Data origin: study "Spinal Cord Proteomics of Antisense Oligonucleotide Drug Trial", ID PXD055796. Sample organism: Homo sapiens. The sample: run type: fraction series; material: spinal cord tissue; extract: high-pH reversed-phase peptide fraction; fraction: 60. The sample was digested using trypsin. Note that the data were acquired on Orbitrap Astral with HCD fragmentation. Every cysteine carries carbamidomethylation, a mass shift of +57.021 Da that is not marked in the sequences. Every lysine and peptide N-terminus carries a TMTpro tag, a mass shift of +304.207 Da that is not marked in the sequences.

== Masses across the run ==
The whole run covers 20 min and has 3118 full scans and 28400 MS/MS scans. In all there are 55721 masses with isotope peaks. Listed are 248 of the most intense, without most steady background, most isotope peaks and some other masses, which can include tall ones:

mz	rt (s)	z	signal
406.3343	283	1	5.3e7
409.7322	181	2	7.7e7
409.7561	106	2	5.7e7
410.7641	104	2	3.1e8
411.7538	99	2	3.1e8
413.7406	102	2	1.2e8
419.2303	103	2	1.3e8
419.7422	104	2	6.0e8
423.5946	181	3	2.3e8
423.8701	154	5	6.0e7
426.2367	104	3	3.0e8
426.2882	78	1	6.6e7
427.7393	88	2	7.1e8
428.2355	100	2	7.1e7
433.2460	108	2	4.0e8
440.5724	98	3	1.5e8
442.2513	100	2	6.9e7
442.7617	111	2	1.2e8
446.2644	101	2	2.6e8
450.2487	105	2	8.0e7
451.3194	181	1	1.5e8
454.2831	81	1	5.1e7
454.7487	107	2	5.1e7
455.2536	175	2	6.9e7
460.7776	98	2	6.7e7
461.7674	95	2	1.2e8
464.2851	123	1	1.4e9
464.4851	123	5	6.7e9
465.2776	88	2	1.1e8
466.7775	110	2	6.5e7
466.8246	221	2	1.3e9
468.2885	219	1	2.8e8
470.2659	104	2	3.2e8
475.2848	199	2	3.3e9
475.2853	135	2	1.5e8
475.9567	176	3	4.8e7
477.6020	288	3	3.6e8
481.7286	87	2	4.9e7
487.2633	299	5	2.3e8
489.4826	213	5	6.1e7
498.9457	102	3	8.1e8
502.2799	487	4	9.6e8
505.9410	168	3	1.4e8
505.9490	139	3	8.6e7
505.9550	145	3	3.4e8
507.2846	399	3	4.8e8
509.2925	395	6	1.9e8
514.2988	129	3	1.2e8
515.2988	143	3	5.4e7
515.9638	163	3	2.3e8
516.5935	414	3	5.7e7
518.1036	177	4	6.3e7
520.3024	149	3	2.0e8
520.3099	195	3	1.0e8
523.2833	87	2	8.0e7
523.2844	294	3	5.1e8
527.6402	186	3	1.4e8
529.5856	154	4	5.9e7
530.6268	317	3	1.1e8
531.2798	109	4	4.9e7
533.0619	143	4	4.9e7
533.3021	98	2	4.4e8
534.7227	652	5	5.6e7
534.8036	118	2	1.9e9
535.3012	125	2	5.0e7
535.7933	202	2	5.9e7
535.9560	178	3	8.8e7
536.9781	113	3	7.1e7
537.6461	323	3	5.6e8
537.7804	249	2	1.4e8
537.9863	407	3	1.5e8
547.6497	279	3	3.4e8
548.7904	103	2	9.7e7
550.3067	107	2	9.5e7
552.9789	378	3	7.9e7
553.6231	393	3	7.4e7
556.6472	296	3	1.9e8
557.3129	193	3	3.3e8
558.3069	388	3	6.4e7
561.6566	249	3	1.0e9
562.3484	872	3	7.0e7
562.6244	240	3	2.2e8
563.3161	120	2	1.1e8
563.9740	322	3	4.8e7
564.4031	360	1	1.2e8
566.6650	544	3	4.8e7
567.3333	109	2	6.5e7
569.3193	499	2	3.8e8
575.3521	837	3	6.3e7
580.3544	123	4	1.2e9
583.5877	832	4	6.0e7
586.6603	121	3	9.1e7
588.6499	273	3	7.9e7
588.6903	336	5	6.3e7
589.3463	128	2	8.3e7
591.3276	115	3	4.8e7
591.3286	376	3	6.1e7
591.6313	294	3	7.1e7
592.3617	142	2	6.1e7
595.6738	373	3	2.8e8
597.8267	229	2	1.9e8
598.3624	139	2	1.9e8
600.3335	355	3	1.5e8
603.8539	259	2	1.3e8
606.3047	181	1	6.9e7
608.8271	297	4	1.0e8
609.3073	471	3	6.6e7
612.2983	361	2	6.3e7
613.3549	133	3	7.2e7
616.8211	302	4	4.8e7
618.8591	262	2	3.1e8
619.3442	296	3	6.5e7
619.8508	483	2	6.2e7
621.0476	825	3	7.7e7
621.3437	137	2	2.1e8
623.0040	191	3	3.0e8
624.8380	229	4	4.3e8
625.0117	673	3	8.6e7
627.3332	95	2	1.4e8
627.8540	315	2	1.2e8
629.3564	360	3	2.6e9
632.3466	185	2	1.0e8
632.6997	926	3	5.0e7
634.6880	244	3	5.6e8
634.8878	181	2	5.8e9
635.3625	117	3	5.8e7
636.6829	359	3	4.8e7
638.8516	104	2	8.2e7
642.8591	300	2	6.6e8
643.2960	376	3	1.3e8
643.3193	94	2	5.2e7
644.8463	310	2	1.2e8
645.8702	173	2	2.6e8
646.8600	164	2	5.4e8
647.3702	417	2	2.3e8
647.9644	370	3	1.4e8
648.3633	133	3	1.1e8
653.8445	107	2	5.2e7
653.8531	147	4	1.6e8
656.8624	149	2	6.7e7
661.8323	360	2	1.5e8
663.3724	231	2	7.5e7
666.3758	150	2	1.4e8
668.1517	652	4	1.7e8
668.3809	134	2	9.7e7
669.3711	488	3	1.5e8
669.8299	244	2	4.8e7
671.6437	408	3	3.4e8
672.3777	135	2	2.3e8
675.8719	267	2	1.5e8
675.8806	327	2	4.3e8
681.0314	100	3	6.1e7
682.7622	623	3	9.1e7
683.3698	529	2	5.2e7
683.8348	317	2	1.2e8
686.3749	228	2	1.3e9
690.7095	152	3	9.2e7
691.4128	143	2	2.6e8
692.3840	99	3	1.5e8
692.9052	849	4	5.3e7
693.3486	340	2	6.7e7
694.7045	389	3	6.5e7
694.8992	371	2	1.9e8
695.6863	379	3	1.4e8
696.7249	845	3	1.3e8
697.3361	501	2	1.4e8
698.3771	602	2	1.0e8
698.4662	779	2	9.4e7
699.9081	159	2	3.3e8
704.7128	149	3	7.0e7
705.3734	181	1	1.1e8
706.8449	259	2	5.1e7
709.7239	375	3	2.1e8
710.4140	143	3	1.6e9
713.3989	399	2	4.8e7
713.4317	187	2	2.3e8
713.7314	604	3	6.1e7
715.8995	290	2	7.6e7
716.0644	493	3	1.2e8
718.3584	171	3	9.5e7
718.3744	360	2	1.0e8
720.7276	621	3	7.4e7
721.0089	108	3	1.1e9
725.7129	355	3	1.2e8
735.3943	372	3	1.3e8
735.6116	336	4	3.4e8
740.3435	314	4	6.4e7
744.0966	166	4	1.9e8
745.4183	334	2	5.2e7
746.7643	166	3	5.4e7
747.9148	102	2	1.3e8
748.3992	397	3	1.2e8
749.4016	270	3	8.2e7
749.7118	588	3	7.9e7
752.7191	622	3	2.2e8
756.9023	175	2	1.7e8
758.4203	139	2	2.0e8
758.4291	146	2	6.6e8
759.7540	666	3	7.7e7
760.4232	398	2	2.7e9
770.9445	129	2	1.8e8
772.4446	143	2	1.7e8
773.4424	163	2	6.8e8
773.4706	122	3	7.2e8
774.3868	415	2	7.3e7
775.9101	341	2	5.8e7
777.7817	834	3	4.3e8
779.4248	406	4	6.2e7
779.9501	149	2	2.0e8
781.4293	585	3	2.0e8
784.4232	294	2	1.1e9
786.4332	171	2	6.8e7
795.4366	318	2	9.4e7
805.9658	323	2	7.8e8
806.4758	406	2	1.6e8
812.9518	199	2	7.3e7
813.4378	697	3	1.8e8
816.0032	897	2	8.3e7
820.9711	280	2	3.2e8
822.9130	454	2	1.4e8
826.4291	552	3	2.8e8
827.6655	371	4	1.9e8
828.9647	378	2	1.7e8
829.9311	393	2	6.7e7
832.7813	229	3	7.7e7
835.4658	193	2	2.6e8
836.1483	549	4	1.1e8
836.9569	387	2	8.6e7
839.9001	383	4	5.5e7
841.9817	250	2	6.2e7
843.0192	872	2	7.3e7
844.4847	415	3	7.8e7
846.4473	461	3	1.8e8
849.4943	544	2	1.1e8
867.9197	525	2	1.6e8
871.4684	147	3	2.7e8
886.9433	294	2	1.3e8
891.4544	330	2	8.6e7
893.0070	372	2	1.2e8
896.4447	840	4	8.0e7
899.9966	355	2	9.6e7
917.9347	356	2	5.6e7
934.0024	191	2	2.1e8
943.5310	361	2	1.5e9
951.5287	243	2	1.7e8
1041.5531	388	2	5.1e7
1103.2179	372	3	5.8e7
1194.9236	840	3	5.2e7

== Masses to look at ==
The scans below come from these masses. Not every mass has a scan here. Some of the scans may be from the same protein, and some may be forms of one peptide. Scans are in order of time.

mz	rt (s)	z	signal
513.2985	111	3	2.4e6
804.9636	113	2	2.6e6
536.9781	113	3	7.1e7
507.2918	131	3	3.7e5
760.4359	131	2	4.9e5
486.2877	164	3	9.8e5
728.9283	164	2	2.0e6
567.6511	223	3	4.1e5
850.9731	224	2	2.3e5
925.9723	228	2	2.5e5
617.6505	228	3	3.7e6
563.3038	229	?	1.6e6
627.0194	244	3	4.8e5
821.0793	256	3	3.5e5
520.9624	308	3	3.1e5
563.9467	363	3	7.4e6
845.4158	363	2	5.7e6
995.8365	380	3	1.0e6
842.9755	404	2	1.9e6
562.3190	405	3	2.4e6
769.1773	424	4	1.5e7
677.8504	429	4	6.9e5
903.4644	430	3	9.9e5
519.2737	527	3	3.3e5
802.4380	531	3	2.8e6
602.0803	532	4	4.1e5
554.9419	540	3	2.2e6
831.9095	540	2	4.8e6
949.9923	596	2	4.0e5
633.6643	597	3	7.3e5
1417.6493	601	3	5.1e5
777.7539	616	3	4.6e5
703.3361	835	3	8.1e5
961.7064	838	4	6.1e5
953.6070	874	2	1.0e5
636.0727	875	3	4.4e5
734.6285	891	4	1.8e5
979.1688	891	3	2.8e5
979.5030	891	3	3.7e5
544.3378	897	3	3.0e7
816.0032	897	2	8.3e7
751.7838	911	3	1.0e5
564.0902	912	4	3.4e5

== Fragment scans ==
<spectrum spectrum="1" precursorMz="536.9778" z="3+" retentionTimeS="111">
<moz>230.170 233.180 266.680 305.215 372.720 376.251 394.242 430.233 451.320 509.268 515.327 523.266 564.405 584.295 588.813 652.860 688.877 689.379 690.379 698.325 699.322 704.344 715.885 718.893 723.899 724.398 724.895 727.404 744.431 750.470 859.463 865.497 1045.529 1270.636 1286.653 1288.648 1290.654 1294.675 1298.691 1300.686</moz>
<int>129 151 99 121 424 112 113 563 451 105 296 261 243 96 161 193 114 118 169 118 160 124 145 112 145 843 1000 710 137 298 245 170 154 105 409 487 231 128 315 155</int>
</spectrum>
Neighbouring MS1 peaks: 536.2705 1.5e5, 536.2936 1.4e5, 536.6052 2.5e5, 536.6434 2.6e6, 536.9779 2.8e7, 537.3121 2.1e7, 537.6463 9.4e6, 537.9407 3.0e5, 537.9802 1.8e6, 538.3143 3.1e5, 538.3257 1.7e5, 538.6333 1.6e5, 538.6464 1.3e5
Candidate: ARPDDGELK (99%)
Peak assignments: 727.404 is b4-NH3, 430.233 is b5(2+), 451.320 is y1, 372.720 is b4(2+), 750.470 is y4, 515.327 is b2-NH3, 523.266 is b7(2+), 859.463 is b5, 564.405 is y2, 865.497 is y5, 1045.529 is b7, 744.431 is b4, 305.215 is intact tag, 376.251 is b1, 266.680 is b2(2+)

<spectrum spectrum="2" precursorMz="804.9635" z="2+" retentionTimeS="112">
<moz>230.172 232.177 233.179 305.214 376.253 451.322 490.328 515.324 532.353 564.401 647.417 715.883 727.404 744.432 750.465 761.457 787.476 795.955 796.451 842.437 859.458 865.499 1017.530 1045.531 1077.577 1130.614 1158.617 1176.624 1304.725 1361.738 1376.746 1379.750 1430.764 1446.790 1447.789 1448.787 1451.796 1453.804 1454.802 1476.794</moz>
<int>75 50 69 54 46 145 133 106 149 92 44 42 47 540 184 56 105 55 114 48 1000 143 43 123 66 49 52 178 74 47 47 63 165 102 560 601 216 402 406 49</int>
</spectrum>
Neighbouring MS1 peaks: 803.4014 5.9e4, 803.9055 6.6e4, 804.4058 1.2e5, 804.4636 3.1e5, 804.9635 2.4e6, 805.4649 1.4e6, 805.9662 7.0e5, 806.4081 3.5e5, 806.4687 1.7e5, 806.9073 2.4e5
Same neutral mass as scan 1, in a different charge state and at about the same time. The peaks in common include that scan's b1, b4, b5, b7, y1, y2, y4 and y5.
Candidate: ARPDDGELK (99%)
Peak assignments: 859.458 is b5, 744.432 is b4, 750.465 is y4, 532.353 is b2, 451.322 is y1, 865.499 is y5, 1045.531 is b7, 796.451 is p-NH3(2+), 515.324 is b2-NH3, 564.401 is y2, 1077.577 is y7, 795.955 is p-H2O(2+), 305.214 is intact tag, 1158.617 is b8, 1130.614 is a8, 842.437 is b5-NH3, 727.404 is b4-NH3, 376.253 is b1, 1017.530 is a7

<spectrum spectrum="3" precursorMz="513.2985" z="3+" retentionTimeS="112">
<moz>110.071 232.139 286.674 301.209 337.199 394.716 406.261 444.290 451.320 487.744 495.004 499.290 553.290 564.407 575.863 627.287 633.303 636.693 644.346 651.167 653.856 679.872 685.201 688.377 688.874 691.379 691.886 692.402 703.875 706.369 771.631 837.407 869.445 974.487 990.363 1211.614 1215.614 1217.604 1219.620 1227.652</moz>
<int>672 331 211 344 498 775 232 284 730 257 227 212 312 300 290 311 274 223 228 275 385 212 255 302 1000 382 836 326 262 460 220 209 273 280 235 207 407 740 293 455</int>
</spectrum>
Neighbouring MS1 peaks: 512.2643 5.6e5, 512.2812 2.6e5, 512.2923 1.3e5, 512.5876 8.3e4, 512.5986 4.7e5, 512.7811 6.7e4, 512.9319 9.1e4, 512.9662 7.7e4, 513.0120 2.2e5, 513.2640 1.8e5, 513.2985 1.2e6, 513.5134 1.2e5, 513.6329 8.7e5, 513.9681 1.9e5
Relative to scan 1, this peptide measures about 71.04 Da lighter. The peaks in common include scan 1's y1 and y2. Moved by the same mass, divided by the ion's charge: scan 1's b4(2+) to 337.199 (b3(2+) here), b5(2+) to 394.716 (b4(2+) here), b7 to 974.487 (b6 here), b7(2+) to 487.744 (b6(2+) here).
Candidate: RPDDGELK (95%)
Peak assignments: 394.716 is b4(2+), 451.320 is y1, 337.199 is b3(2+), 564.407 is y2, 974.487 is b6, 487.744 is b6(2+)

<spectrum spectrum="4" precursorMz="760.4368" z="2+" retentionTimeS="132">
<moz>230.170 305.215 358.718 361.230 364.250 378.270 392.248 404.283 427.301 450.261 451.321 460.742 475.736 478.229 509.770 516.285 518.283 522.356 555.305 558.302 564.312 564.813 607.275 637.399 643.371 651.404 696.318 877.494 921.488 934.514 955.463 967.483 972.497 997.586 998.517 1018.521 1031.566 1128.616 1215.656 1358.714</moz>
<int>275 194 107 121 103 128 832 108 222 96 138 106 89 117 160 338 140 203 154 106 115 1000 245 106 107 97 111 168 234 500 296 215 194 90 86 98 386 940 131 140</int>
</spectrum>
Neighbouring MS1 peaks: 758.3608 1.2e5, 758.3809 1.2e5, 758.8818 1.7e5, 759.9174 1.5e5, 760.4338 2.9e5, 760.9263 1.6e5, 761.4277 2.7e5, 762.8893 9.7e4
Candidate: SPPGPEEAK (99%)
Peak assignments: 564.813 is y8(2+), 1128.616 is y8, 392.248 is b1, 934.514 is y6, 1031.566 is y7, 516.285 is y7(2+), 607.275 is internal PPGPEE, 522.356 is y2, 305.215 is intact tag, 877.494 is y5, 451.321 is y1, 478.229 is internal PPGPE, 643.371 is b4, 364.250 is a1, 651.404 is y3, 998.517 is b7

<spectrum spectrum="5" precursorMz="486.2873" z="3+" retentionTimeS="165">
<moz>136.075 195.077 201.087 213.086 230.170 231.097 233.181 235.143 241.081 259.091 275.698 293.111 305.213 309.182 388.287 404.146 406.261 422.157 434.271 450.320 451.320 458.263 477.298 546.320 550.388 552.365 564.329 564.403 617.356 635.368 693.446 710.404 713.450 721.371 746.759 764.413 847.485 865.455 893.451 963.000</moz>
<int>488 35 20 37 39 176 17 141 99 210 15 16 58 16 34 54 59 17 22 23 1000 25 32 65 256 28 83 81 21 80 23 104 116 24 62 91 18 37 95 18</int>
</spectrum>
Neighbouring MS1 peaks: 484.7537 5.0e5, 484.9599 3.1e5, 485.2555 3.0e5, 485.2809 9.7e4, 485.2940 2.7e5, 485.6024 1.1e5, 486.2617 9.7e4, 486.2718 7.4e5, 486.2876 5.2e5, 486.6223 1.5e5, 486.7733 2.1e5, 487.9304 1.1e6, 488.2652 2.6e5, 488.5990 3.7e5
Candidate: TASAEEIK (99%)
Peak assignments: 451.320 is y1, 259.091 is internal EE, 231.097 is internal EE-CO, 241.081 is internal EE-H2O, 893.451 is b6, 764.413 is b5, 564.329 is b3, 564.403 is y2, 635.368 is b4, 546.320 is b3-H2O, 406.261 is b1, 305.213 is intact tag, 865.455 is a6, 477.298 is b2, 693.446 is y3, 617.356 is b4-H2O, 201.087 is internal AE

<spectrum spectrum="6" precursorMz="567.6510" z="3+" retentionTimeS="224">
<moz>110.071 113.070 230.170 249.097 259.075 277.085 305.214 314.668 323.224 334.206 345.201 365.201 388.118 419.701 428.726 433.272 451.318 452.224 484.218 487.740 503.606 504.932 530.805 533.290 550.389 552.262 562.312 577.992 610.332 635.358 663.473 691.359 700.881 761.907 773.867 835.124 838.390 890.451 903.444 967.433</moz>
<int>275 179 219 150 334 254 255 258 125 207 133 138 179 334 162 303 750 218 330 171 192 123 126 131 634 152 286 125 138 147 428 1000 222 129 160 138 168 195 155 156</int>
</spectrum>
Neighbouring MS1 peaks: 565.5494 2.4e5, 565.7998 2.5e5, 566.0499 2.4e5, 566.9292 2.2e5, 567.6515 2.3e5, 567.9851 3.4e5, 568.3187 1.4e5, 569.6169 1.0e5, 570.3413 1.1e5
Candidate: QEEM[Oxidation]EALVK (99%)
Peak assignments: 691.359 is b3, 451.318 is y1, 550.389 is y2, 663.473 is y3, 433.272 is b1, 562.312 is b2, 305.214 is intact tag, 838.390 is b4, 967.433 is b5

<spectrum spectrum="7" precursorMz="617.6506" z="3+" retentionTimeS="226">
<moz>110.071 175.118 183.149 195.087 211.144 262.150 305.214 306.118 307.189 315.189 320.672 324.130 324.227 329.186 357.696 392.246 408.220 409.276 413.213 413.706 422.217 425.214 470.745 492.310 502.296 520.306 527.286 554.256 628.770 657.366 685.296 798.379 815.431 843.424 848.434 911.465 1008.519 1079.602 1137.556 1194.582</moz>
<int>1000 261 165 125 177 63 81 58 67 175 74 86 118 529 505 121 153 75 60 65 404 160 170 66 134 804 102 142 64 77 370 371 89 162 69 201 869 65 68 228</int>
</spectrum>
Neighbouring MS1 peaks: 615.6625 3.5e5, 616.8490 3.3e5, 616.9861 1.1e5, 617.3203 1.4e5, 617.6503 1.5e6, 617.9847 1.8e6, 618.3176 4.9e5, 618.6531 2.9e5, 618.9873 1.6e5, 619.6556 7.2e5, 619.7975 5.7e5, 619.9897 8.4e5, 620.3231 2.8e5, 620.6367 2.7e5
Candidate: SQHGEPLLMEYSR (99%)
Peak assignments: 110.071 is immonium H, 1008.519 is y8, 520.306 is b2, 329.186 is b3(2+), 357.696 is b4(2+), 422.217 is b5(2+), 798.379 is y6, 685.296 is y5, 175.118 is y1, 1194.582 is y10, 911.465 is y7, 211.144 is internal PL, 470.745 is b6(2+), 183.149 is internal PL-CO, 843.424 is b5, 425.214 is y3, 554.256 is y4, 502.296 is b2-H2O, 195.087 is internal HG, 392.246 is b1, 324.227 is internal PLL, 527.286 is b7(2+), 815.431 is a5, 324.130 is internal HGE, 305.214 is intact tag, 657.366 is b3, 320.672 is b3-NH3(2+), 1137.556 is y9, 492.310 is a2, 413.706 is b5-NH3(2+), 262.150 is y2, 413.213 is b5-H2O(2+), 306.118 is internal HGE-H2O

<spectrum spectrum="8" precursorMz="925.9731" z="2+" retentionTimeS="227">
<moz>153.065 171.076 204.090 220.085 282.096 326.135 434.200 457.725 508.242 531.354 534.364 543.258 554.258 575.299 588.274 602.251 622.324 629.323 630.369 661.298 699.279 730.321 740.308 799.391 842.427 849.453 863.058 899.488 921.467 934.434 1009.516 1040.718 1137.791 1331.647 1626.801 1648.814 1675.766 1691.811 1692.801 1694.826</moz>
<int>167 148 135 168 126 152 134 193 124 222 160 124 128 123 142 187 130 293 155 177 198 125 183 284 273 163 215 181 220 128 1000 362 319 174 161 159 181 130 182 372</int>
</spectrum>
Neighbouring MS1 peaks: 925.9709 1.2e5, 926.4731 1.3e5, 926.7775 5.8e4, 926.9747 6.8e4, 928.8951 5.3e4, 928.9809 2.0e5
Candidate: SQHGEPLLMEYSR (60%)
Peak assignments: 1331.647 is y11, 554.258 is y4

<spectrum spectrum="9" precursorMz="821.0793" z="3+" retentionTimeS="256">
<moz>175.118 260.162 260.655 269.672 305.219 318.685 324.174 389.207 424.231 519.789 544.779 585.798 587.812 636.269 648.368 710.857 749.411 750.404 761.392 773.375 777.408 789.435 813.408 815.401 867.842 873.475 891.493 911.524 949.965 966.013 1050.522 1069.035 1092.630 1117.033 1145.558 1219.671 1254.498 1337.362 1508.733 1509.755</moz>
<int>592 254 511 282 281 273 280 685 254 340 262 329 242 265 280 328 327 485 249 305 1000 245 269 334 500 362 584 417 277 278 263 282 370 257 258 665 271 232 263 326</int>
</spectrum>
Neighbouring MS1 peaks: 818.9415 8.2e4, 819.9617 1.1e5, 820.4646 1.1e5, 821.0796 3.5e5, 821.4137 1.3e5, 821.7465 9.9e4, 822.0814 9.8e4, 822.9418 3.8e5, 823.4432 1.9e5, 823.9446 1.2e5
Candidate: SQQEICEQLNINHM[Oxidation]IQR (90%)
Peak assignments: 777.408 is b4, 175.118 is y1, 750.404 is y6-CH4SO, 873.475 is b5-NH3, 815.401 is p-NH3(3+), 749.411 is a4, 648.368 is b3, 949.965 is b13(2+), 1050.522 is b6

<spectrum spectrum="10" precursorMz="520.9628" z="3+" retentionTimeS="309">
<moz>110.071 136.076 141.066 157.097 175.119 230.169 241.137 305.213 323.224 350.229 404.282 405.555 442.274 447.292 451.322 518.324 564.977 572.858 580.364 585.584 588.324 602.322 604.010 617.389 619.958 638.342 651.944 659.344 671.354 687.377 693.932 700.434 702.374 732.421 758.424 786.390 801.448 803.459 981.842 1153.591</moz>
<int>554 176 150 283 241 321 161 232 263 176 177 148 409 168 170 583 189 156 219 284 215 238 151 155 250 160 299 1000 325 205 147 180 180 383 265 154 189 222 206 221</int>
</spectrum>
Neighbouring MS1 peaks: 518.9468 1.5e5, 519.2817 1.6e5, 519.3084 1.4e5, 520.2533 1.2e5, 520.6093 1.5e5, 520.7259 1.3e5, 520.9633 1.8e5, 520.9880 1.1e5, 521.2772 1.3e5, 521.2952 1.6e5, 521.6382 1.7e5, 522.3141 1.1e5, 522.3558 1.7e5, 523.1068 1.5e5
Candidate: VNVDAVGGEALGR (90%)
Peak assignments: 659.344 is y7, 518.324 is b2, 732.421 is b4, 758.424 is y8, 175.119 is y1, 602.322 is y6, 305.213 is intact tag, 803.459 is b5, 404.282 is b1, 617.389 is b3

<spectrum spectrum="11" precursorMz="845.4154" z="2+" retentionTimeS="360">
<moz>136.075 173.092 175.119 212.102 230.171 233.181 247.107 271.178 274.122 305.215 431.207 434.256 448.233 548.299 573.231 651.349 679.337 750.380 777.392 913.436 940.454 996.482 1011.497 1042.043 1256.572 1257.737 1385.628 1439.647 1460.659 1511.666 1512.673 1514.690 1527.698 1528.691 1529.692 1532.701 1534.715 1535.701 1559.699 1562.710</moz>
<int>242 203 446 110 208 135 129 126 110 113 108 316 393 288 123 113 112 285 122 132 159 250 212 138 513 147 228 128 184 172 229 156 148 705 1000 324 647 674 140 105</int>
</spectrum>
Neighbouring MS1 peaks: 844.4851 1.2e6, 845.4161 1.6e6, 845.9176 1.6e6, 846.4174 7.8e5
Candidate: ENMAYTVECLR (99%)
Peak assignments: 1256.572 is y10, 175.119 is y1, 448.233 is y3, 434.256 is b1, 548.299 is b2, 750.380 is b4, 996.482 is b6-H2O, 136.075 is immonium Y, 1011.497 is y8, 940.454 is y7, 913.436 is b5, 271.178 is y2-NH3, 777.392 is y6, 305.215 is intact tag, 651.349 is a3, 679.337 is b3, 274.122 is internal CL, 431.207 is y3-NH3

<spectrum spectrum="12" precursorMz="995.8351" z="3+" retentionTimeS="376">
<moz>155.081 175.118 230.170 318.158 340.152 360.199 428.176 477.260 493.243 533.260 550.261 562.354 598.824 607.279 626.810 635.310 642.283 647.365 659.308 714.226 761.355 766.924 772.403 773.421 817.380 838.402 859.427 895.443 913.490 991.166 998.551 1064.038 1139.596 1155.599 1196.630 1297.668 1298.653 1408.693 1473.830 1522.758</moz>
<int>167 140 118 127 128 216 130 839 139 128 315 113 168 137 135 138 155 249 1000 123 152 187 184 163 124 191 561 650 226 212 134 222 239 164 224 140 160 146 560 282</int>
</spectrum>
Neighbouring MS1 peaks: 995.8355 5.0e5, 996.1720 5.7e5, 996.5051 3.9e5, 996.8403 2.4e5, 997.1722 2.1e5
Candidate: GDIGPP[Oxidation]GPQGPP[Oxidation]GPQGPNGLSIP[Oxidation]GEQGR (30%)
Peak assignments: 659.308 is y6, 477.260 is b2, 895.443 is y18(2+), 859.427 is y8, 550.261 is internal PP[Oxidation]GPQG, 1522.758 is y15, 647.365 is b4, 1139.596 is b9, 1196.630 is b10, 360.199 is y3, 838.402 is y17-NH3(2+), 772.403 is y7, 155.081 is internal GP, 642.283 is y6-NH3, 1408.693 is y14-NH3, 175.118 is y1, 1297.668 is y13, 493.243 is internal PP[Oxidation]GPQ, 428.176 is internal P[Oxidation]GEQ, 562.354 is a3

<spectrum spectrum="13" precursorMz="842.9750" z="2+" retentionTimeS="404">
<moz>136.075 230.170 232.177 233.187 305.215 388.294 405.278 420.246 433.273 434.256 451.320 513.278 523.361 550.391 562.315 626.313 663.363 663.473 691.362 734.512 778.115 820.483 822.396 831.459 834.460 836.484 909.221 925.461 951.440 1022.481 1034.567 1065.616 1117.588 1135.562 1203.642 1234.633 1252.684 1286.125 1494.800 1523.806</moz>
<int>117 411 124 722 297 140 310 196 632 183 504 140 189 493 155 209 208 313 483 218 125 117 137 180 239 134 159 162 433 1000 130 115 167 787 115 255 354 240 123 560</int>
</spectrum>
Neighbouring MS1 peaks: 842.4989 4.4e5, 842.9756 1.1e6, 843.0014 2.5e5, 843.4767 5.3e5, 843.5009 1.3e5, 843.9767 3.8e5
Compared with scan 6, the neutral mass is about 16.00 Da lighter. The peaks in common include scan 6's b1, b2, b3, y1, y2 and y3. Shifted by that mass: scan 6's b4 to 822.396, b5 to 951.440.
Candidate: QEEMEALVK (99%)
Peak assignments: 1022.481 is b6, 1135.562 is b7, 433.273 is b1, 451.320 is y1, 550.391 is y2, 691.362 is b3, 951.440 is b5, 1252.684 is y8, 663.473 is y3, 405.278 is a1, 305.215 is intact tag, 1234.633 is b8, 834.460 is p-NH3(2+), 734.512 is y4, 663.363 is a3, 562.315 is b2, 822.396 is b4

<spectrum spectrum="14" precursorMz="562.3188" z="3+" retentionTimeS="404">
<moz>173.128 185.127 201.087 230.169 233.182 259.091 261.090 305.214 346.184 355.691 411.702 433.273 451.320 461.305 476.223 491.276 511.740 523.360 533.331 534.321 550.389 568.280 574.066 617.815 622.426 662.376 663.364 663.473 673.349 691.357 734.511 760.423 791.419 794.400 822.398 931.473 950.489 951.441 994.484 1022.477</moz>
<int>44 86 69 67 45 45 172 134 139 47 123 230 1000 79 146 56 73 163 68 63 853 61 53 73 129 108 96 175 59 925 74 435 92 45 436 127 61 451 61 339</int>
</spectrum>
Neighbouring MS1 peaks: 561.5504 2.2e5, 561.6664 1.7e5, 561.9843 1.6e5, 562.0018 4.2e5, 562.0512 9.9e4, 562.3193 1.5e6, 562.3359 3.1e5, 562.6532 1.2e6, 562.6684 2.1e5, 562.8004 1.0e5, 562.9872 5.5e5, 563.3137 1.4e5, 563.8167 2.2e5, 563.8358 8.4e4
The same neutral mass as scan 13, in a different charge state and at about the same time. Recurring here: that scan's b3, b4, b5, b6, y1, y2, y3 and y4.
Candidate: QEEMEALVK (99%)
Peak assignments: 451.320 is y1, 691.357 is b3, 550.389 is y2, 951.441 is b5, 822.398 is b4, 1022.477 is b6, 433.273 is b1, 663.473 is y3, 261.090 is internal EM, 305.214 is intact tag, 663.364 is a3, 185.127 is internal AL, 734.511 is y4, 201.087 is internal EA, 534.321 is a2, 994.484 is a6, 673.349 is b3-H2O, 259.091 is internal EE, 794.400 is a4

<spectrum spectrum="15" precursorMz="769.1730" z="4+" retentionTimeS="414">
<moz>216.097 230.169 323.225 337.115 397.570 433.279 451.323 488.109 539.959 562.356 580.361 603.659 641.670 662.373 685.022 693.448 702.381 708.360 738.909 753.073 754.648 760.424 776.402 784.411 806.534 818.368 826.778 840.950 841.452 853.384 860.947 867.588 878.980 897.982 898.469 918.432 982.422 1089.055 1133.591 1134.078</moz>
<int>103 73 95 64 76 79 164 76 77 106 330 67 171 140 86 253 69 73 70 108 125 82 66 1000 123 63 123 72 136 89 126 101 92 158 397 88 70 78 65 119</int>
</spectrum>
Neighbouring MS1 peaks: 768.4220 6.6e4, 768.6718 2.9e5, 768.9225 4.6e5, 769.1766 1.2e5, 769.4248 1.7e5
Candidate: QLDDKDDEINQQSQLIEK with an M+2 precursor (95%)
Peak assignments: 784.411 is b8(2+), 580.361 is y2, 693.448 is y3, 451.323 is y1, 897.982 is b10(2+), 662.373 is b6(2+), 841.452 is b9(2+) 13C, 806.534 is y4, 562.356 is y2-H2O, 216.097 is internal QS, 433.279 is b1, 840.950 is b9(2+), 776.402 is b4, 1133.591 is b14(2+)

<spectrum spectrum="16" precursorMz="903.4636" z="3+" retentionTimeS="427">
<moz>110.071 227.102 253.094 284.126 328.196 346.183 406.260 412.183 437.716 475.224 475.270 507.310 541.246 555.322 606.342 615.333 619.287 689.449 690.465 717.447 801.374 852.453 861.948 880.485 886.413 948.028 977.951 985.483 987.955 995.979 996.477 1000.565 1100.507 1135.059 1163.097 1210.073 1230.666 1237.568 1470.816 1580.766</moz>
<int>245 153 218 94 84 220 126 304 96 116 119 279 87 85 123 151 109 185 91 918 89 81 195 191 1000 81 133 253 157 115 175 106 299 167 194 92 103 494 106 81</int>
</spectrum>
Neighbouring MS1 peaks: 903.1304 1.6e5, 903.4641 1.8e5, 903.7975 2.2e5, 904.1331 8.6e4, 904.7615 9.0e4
Candidate: TTPLPEGQTLQHDVPWQEGNR with an M+1 precursor (99%)
Peak assignments: 886.413 is y7, 717.447 is b4, 1237.568 is y10, 412.183 is internal PEGQ, 1100.507 is y9, 507.310 is b2, 985.483 is y8, 110.071 is immonium H, 346.183 is y3, 253.094 is internal HD, 861.948 is b13(2+), 689.449 is a4, 996.477 is y17(2+) 13C, 227.102 is internal PE, 406.260 is b1, 475.224 is y4, 995.979 is y17(2+), 619.287 is y10(2+), 1470.816 is b11, 1000.565 is b7

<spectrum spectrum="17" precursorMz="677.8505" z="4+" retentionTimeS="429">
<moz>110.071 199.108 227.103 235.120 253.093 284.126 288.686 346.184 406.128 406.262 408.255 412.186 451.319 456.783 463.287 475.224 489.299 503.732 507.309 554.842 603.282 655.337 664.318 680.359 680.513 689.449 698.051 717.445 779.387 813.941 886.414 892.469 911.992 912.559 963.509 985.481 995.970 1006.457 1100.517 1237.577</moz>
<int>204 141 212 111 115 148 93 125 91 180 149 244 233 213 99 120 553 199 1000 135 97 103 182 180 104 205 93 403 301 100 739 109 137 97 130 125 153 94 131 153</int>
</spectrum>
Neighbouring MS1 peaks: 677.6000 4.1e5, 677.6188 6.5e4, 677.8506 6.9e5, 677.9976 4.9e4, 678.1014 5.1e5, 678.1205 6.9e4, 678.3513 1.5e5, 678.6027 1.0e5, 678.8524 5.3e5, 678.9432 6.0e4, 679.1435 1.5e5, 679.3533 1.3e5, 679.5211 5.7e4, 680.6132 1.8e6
Candidate: TTPLPEGQTLQHDVPWQEGNR with an M+1 precursor (99%)
Peak assignments: 507.309 is b2, 886.414 is y7, 489.299 is b2-H2O, 717.445 is b4, 227.103 is internal PE, 689.449 is a4, 110.071 is immonium H, 664.318 is y17(3+), 406.262 is b1, 1237.577 is y10, 995.970 is y17(2+), 284.126 is internal PEG, 199.108 is internal TP, 1100.517 is y9, 985.481 is y8, 346.184 is y3, 475.224 is y4, 253.093 is internal HD, 603.282 is y5

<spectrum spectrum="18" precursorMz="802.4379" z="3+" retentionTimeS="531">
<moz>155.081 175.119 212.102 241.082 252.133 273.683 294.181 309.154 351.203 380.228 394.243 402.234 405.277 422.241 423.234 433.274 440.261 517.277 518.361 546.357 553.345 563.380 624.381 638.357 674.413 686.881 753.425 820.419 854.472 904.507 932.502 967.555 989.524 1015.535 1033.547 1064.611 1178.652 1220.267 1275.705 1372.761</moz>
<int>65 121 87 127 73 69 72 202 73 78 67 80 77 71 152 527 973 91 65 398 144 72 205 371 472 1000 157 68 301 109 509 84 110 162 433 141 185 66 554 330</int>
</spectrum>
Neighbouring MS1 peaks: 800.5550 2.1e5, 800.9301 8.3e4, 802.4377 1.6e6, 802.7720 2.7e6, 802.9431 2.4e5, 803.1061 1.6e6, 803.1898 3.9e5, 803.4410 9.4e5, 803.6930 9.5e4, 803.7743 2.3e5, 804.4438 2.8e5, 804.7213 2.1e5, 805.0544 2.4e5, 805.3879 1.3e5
Candidate: QLQEETPPGGPLTEALPPAR (99%)
Peak assignments: 686.881 is y14(2+), 440.261 is y4, 1275.705 is y13, 433.274 is b1, 932.502 is b5, 674.413 is b3, 1033.547 is b6, 546.357 is b2, 638.357 is y13(2+), 1372.761 is y14, 854.472 is y8, 624.381 is y6, 309.154 is internal PPGG, 1178.652 is y12, 1015.535 is b6-H2O, 753.425 is y7, 423.234 is y4-NH3, 553.345 is y5, 1064.611 is y10, 175.119 is y1, 904.507 is a5, 212.102 is internal PGG, 967.555 is y9, 405.277 is a1, 252.133 is internal PPG, 422.241 is internal PGGPL, 518.361 is a2, 155.081 is internal PG

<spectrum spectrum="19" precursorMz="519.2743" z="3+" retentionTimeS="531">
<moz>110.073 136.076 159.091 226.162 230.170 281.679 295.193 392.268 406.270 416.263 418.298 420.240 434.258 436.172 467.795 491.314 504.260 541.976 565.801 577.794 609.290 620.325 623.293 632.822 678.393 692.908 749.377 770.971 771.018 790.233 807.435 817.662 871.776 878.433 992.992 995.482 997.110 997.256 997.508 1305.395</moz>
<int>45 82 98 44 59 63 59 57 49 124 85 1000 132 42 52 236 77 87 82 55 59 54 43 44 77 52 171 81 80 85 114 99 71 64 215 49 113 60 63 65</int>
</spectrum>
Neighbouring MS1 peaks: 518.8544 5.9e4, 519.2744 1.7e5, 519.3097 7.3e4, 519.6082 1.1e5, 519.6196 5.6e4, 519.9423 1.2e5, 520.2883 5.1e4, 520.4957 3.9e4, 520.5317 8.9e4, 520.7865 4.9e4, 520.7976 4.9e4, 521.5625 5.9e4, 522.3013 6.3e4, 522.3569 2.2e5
Candidate: EWEEYVQIR (99%)
Peak assignments: 749.377 is b3, 434.258 is b1, 416.263 is y3, 807.435 is y6, 159.091 is immonium W, 136.076 is immonium Y, 678.393 is y5, 878.433 is b4

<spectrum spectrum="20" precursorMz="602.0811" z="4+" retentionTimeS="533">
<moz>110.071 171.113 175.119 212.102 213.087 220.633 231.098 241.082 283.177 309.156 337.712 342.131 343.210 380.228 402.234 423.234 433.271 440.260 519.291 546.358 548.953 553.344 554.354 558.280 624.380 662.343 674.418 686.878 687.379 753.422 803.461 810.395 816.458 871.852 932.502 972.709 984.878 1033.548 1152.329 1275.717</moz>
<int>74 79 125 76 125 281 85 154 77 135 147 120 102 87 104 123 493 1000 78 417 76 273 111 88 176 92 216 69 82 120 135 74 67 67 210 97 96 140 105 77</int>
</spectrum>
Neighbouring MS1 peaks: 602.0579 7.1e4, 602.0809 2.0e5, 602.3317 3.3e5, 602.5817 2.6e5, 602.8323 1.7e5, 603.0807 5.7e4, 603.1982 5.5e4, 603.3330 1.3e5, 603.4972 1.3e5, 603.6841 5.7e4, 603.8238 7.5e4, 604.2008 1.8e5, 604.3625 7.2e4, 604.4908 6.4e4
The same neutral mass as scan 18, at another charge and at about the same time. Recurring here: scan 18's b6, y1, y4, y5, y6, y7, y13 and y14(2+).
Candidate: QLQEETPPGGPLTEALPPAR (99%)
Peak assignments: 440.260 is y4, 433.271 is b1, 546.358 is b2, 220.633 is y4(2+), 553.344 is y5, 674.418 is b3, 932.502 is b5, 624.380 is y6, 1033.548 is b6, 309.156 is internal PPGG, 803.461 is b4, 175.119 is y1, 213.087 is internal ET-H2O, 423.234 is y4-NH3, 753.422 is y7, 343.210 is y3, 231.098 is internal ET, 687.379 is y14(2+) 13C, 519.291 is internal PPGGPL, 1275.717 is y13, 212.102 is internal PGG, 686.878 is y14(2+)

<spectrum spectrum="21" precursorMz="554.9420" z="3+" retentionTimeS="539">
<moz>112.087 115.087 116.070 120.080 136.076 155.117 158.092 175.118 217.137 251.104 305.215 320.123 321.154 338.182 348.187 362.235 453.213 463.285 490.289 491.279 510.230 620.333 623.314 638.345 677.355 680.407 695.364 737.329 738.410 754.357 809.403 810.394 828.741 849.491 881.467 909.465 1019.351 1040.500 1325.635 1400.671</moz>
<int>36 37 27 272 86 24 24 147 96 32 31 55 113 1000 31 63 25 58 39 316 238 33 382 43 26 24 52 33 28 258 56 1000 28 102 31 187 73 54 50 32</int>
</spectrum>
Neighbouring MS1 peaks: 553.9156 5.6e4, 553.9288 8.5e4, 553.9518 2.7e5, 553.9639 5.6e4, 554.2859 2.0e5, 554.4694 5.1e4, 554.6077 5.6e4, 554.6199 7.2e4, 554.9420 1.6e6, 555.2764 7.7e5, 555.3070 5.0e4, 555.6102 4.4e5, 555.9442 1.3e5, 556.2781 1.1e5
Candidate: GEFGDVMLGDYR (99%)
Peak assignments: 338.182 is y2, 810.394 is b5, 623.314 is y5, 491.279 is b2, 120.080 is immonium F, 754.357 is y6, 510.230 is y4, 909.465 is b6, 175.118 is y1, 321.154 is y2-NH3, 136.076 is immonium Y, 362.235 is b1, 463.285 is a2, 320.123 is internal FGD, 1040.500 is b7, 695.364 is b4, 1325.635 is b10, 638.345 is b3, 112.087 is immonium R-NH3, 737.329 is y6-NH3, 620.333 is b3-H2O, 305.215 is intact tag, 881.467 is a6, 677.355 is b4-H2O, 453.213 is y3, 158.092 is y1-NH3

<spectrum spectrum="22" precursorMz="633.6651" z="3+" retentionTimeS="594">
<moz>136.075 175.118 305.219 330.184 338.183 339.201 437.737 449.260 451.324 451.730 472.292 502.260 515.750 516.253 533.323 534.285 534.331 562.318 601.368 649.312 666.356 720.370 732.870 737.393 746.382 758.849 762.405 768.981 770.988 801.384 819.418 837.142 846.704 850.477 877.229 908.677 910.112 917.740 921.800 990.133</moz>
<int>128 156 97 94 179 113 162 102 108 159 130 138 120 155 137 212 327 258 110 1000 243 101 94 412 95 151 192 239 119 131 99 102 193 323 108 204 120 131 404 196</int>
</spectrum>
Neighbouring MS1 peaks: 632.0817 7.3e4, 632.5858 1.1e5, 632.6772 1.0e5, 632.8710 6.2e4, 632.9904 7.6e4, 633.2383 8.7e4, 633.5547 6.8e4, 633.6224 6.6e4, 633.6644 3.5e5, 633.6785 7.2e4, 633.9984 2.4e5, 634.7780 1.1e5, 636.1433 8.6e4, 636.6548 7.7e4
Candidate: GGDDLGTEIANTLYR (99%)
Peak assignments: 649.312 is b4, 737.393 is y6, 850.477 is y7, 666.356 is y5, 534.285 is b3, 338.183 is y2, 175.118 is y1, 136.075 is immonium Y, 720.370 is y6-NH3, 819.418 is b6

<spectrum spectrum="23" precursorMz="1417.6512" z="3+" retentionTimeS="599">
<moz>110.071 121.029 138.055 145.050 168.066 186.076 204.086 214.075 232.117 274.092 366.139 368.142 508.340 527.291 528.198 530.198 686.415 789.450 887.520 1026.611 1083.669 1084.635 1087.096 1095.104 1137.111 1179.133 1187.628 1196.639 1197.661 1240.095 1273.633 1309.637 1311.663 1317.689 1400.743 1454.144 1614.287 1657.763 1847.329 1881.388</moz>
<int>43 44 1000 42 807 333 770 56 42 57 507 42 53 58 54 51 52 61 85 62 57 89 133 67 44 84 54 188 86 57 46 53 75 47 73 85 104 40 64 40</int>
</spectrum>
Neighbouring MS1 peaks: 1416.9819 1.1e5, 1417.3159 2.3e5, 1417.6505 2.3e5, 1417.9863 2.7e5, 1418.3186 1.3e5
Candidate: EAGNITTDGYEILGK carrying about 2061 Da of N-glycan of unsettled composition, taking the precursor as the M+1 isotope peak (90%)
Peak assignments: 138.055 is ox HexNAc fragment, 168.066 is ox HexNAc-2H2O, 204.086 is ox HexNAc, 366.139 is ox HexHexNAc, 186.076 is ox HexNAc-H2O, 1196.639 is Y1(2+), 1400.743 is y10, 1095.104 is Y0(2+), 1026.611 is y6, 789.450 is b5, 528.198 is ox Hex2HexNAc, 508.340 is y2, 1309.637 is b10-NH3

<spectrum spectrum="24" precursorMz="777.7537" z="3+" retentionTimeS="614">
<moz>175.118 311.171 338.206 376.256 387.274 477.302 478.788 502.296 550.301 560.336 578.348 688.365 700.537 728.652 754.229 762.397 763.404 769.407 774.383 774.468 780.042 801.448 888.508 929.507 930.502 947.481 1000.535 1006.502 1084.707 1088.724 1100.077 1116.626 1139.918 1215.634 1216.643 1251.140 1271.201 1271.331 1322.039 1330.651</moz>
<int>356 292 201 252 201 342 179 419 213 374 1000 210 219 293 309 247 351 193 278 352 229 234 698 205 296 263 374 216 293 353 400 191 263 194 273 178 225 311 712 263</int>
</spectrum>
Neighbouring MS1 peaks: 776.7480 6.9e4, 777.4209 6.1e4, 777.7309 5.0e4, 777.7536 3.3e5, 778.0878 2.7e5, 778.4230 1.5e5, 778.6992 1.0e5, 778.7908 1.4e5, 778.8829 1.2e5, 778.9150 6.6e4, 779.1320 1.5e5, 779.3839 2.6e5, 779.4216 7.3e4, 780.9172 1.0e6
Candidate: ATTPVNIDSQAQLADDVLR (99%)
Peak assignments: 578.348 is b3, 888.508 is b6, 502.296 is y4, 1000.535 is y9, 560.336 is b3-H2O, 175.118 is y1, 774.468 is b5, 477.302 is b2, 311.171 is internal PVN, 1216.643 is y11 13C, 1330.651 is y12, 376.256 is b1, 801.448 is y7, 688.365 is y6, 929.507 is y8, 387.274 is y3, 1215.634 is y11, 1116.626 is b8

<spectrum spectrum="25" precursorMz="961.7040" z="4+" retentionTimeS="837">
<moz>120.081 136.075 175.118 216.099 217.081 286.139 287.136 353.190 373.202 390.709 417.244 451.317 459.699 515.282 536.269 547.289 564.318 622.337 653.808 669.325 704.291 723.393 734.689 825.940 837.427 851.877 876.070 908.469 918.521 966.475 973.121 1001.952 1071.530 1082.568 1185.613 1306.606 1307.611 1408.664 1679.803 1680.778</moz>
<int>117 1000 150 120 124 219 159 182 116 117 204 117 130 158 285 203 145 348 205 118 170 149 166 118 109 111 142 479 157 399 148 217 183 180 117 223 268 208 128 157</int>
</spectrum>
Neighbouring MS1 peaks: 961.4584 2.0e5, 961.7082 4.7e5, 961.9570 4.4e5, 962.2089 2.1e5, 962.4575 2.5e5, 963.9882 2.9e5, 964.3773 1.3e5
Candidate: STETGQYLAMDTDGLLYGSQ[Deamidated]TPNEECLFLER (20%); STETGQYLAMDTDGLLYGSQTPNEECLFLER with an M+1 precursor (20%); STETGQYLAMDTDGLLYGSQTPN[Deamidated]EECLFLER (10%)
Peak assignments, taking the likeliest candidate: 136.075 is immonium Y, 908.469 is b6, 966.475 is y7, 622.337 is b3, 1307.611 is y10 13C, 1306.606 is y10, 286.139 is internal DGL, 653.808 is y10(2+), 417.244 is y3, 547.289 is y4-NH3, 1071.530 is b7, 287.136 is y2-NH3, 1680.778 is y14, 175.118 is y1, 723.393 is b4, 564.318 is y4, 217.081 is internal DT, 120.081 is immonium F, 837.427 is y6

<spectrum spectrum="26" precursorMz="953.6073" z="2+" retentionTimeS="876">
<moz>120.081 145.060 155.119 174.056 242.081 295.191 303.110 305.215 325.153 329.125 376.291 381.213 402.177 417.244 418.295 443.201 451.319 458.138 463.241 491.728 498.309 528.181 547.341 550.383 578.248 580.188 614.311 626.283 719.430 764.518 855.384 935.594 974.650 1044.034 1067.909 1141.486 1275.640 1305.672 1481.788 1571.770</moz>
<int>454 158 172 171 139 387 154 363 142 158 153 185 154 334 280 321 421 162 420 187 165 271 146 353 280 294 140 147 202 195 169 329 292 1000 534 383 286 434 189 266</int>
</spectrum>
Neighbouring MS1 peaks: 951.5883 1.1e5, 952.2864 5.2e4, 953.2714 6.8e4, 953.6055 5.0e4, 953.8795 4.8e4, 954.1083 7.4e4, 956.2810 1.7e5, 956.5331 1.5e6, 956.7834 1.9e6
Candidate: LINMGVIPTLVK (65%)
Peak assignments: 451.319 is y1, 550.383 is y2, 974.650 is y6, 418.295 is b1, 764.518 is y4

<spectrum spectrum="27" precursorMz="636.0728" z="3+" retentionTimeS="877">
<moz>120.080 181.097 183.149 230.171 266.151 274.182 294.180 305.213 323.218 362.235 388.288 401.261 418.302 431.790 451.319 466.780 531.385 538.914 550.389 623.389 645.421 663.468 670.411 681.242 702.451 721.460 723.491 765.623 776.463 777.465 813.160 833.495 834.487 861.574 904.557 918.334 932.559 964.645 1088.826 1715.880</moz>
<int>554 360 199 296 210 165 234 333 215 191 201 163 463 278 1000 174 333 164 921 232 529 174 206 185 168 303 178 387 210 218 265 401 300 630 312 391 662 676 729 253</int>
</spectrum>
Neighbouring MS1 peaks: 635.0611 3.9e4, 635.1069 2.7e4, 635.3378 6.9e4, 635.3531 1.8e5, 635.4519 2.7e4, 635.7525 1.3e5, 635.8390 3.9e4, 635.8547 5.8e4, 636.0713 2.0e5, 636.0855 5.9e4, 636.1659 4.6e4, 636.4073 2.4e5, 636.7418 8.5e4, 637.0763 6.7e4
Candidate: LINMGVIPTLVK (99%)
Peak assignments: 451.319 is y1, 550.389 is y2, 932.559 is b6, 861.574 is y5, 645.421 is b3, 418.302 is b1, 833.495 is b5, 531.385 is b2, 305.213 is intact tag, 904.557 is a6, 776.463 is b4, 663.468 is y3

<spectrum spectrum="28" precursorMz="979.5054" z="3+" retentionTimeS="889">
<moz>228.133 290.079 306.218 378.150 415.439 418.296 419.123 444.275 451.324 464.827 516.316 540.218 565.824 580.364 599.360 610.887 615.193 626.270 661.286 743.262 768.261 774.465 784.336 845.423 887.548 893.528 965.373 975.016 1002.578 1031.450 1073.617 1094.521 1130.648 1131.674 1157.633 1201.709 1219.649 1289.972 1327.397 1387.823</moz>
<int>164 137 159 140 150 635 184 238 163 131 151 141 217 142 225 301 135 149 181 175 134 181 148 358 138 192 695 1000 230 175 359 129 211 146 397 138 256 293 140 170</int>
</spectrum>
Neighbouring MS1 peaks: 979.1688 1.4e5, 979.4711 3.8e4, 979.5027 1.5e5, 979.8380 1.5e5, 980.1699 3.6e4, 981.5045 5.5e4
Candidate: ILNEIDAGVCEEMTYAEIEK with an M+1 precursor (99%)
Peak assignments: 418.296 is b1, 1157.633 is y7, 1073.617 is b7, 1002.578 is b6, 1130.648 is b8, 893.528 is y5, 419.123 is internal CEE, 774.465 is b4, 228.133 is internal AGV, 451.324 is y1, 580.364 is y2, 887.548 is b5

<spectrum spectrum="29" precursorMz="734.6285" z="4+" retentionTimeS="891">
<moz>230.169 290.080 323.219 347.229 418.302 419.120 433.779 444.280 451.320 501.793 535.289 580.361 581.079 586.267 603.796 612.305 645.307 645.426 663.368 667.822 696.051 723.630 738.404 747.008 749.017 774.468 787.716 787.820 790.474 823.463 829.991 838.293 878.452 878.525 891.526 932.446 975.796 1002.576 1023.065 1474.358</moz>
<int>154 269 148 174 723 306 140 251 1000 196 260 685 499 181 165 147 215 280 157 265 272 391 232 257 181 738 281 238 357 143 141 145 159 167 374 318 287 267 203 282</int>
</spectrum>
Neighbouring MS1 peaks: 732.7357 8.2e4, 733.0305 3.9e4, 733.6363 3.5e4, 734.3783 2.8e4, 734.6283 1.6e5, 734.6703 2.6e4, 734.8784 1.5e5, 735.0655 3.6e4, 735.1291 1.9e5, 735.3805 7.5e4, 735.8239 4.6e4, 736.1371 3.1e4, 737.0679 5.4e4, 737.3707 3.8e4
Candidate: ILNEIDAGVCEEMTYAEIEK (90%)
Peak assignments: 451.320 is y1, 774.468 is b4, 418.302 is b1, 580.361 is y2, 419.120 is internal CEE, 645.426 is b3, 1002.576 is b6, 347.229 is y3(2+)

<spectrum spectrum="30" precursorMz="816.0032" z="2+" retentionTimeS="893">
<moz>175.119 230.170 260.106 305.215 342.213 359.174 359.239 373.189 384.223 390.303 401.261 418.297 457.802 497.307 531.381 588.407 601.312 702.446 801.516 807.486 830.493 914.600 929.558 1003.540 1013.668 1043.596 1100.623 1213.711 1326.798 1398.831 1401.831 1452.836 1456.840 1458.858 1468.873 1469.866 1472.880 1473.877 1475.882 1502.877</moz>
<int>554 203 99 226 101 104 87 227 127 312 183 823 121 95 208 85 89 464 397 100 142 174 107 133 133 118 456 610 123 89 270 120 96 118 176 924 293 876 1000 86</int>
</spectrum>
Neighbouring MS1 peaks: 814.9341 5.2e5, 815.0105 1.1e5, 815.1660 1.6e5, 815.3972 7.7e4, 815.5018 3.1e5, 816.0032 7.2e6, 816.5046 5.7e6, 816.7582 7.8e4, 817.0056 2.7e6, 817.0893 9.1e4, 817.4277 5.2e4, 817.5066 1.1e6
Candidate: LLGNVLVCVLAR (99%)
Peak assignments: 418.297 is b1, 1213.711 is y11, 175.119 is y1, 702.446 is b4, 1100.623 is y10, 801.516 is b5, 390.303 is a1, 373.189 is internal LVC, 305.215 is intact tag, 531.381 is b2, 914.600 is b6, 830.493 is y7, 1013.668 is b7, 384.223 is internal LGNV, 1043.596 is y9, 929.558 is y8, 359.174 is internal VCV, 342.213 is y3-NH3, 807.486 is p-NH3(2+), 260.106 is internal VC, 601.312 is y5-NH3, 359.239 is y3, 588.407 is b3

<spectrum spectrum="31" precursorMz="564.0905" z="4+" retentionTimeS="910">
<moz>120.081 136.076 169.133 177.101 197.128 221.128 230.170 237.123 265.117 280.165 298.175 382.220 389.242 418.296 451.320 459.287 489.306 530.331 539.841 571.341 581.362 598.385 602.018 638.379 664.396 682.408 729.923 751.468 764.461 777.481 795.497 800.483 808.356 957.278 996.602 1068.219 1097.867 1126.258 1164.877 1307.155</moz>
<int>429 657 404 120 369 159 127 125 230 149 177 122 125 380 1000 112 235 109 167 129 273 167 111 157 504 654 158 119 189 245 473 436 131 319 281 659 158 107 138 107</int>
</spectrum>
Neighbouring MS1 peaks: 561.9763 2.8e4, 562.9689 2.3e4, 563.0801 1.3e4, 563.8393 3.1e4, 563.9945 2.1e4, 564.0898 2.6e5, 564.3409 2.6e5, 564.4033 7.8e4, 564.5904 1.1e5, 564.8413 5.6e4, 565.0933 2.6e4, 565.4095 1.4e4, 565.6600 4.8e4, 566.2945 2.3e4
Candidate: LYTLVTYVPVTTFK (99%)
Peak assignments: 451.320 is y1, 136.076 is immonium Y, 682.408 is b3, 664.396 is b3-H2O, 795.497 is b4, 800.483 is y4, 120.081 is immonium F, 169.133 is internal VP-CO, 418.296 is b1, 197.128 is internal VP, 996.602 is y6, 581.362 is b2, 777.481 is b4-H2O, 265.117 is internal YT, 298.175 is internal PVT, 598.385 is y2, 729.923 is y10(2+), 280.165 is internal PVT-H2O, 237.123 is internal YT-CO

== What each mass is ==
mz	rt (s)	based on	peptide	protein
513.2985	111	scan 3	RPDDGELK	ACBD7
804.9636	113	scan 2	ARPDDGELK	ACBD7
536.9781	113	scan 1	ARPDDGELK	ACBD7
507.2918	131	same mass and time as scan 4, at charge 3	SPPGPEEAK	ITPKB
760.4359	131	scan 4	SPPGPEEAK	ITPKB
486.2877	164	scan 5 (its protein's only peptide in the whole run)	TASAEEIK	PLAA (rests on one peptide)
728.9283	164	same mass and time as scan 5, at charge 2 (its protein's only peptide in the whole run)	TASAEEIK	PLAA (rests on one peptide)
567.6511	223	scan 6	QEEM[Oxidation]EALVK	DPYSL2
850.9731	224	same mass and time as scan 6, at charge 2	QEEM[Oxidation]EALVK	DPYSL2
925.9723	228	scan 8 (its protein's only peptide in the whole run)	SQHGEPLLMEYSR (uncertain)	GALT, if the peptide is right (rests on one peptide)
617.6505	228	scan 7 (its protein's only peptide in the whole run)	SQHGEPLLMEYSR	GALT (rests on one peptide)
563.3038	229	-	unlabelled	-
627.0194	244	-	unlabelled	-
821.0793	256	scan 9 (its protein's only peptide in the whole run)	SQQEICEQLNINHM[Oxidation]IQR	UBE4A (rests on one peptide)
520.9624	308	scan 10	VNVDAVGGEALGR	HBD (or a close relative)
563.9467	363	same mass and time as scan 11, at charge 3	ENMAYTVECLR	UQCRC2
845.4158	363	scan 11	ENMAYTVECLR	UQCRC2
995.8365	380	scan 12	GDIGPP[Oxidation]GPQGPP[Oxidation]GPQGPNGLSIP[Oxidation]GEQGR (only a guess)	COL12A1, if the peptide is right
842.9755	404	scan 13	QEEMEALVK	DPYSL2
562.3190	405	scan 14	QEEMEALVK	DPYSL2
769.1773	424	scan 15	QLDDKDDEINQQSQLIEK with an M+2 precursor	KIF5A
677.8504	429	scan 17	TTPLPEGQTLQHDVPWQEGNR with an M+1 precursor	ITPKB
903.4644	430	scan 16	TTPLPEGQTLQHDVPWQEGNR with an M+1 precursor	ITPKB
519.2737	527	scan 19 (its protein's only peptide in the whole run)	EWEEYVQIR	SETD3 (rests on one peptide)
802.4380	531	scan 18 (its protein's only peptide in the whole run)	QLQEETPPGGPLTEALPPAR	NDUFB9 (rests on one peptide)
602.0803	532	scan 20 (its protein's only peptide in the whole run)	QLQEETPPGGPLTEALPPAR	NDUFB9 (rests on one peptide)
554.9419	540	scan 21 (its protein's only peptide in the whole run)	GEFGDVMLGDYR	CSK (rests on one peptide)
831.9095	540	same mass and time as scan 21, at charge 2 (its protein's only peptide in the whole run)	GEFGDVMLGDYR	CSK (rests on one peptide)
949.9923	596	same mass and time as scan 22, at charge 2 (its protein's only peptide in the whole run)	GGDDLGTEIANTLYR	EXOSC7 (rests on one peptide)
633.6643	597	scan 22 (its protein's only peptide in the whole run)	GGDDLGTEIANTLYR	EXOSC7 (rests on one peptide)
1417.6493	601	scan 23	EAGNITTDGYEILGK, glycosylated (about 2061 Da of glycan, composition uncertain), taking the precursor as the M+1 isotope peak	COL12A1
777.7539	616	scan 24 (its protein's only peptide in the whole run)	ATTPVNIDSQAQLADDVLR	RGS12 (rests on one peptide)
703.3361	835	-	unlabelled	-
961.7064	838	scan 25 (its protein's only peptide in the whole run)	STETGQYLAMDTDGLLYGSQ[Deamidated]TPNEECLFLER (only a guess)	FGF1, if the peptide is right (rests on one peptide)
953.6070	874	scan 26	LINMGVIPTLVK (uncertain)	RAP1GDS1, if the peptide is right
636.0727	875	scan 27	LINMGVIPTLVK	RAP1GDS1
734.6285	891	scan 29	ILNEIDAGVCEEMTYAEIEK	PFKFB2
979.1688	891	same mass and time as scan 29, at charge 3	ILNEIDAGVCEEMTYAEIEK	PFKFB2
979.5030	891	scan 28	ILNEIDAGVCEEMTYAEIEK with an M+1 precursor	PFKFB2
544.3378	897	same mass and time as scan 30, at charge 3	LLGNVLVCVLAR	HBD (or a close relative)
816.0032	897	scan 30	LLGNVLVCVLAR	HBD (or a close relative)
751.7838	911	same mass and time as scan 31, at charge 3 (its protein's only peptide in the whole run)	LYTLVTYVPVTTFK	RPL31 (rests on one peptide)
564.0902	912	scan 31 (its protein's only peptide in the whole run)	LYTLVTYVPVTTFK	RPL31 (rests on one peptide)

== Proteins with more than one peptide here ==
- Scans 1, 2 and 3: 2 peptides of Acyl-CoA-binding domain-containing protein 7 (ACBD7, Q8N6N7). These scans cover residues 19-27 of its 88 residues.
- Scans 4, 16 and 17: 2 peptides of Inositol-trisphosphate 3-kinase B (ITPKB, P27987). These scans cover residues 120-128 and 901-921 of its 946 residues.
- Scans 10 and 30: 2 peptides of Hemoglobin subunit delta (HBD, P02042). These scans cover residues 19-31 and 106-117 of its 147 residues.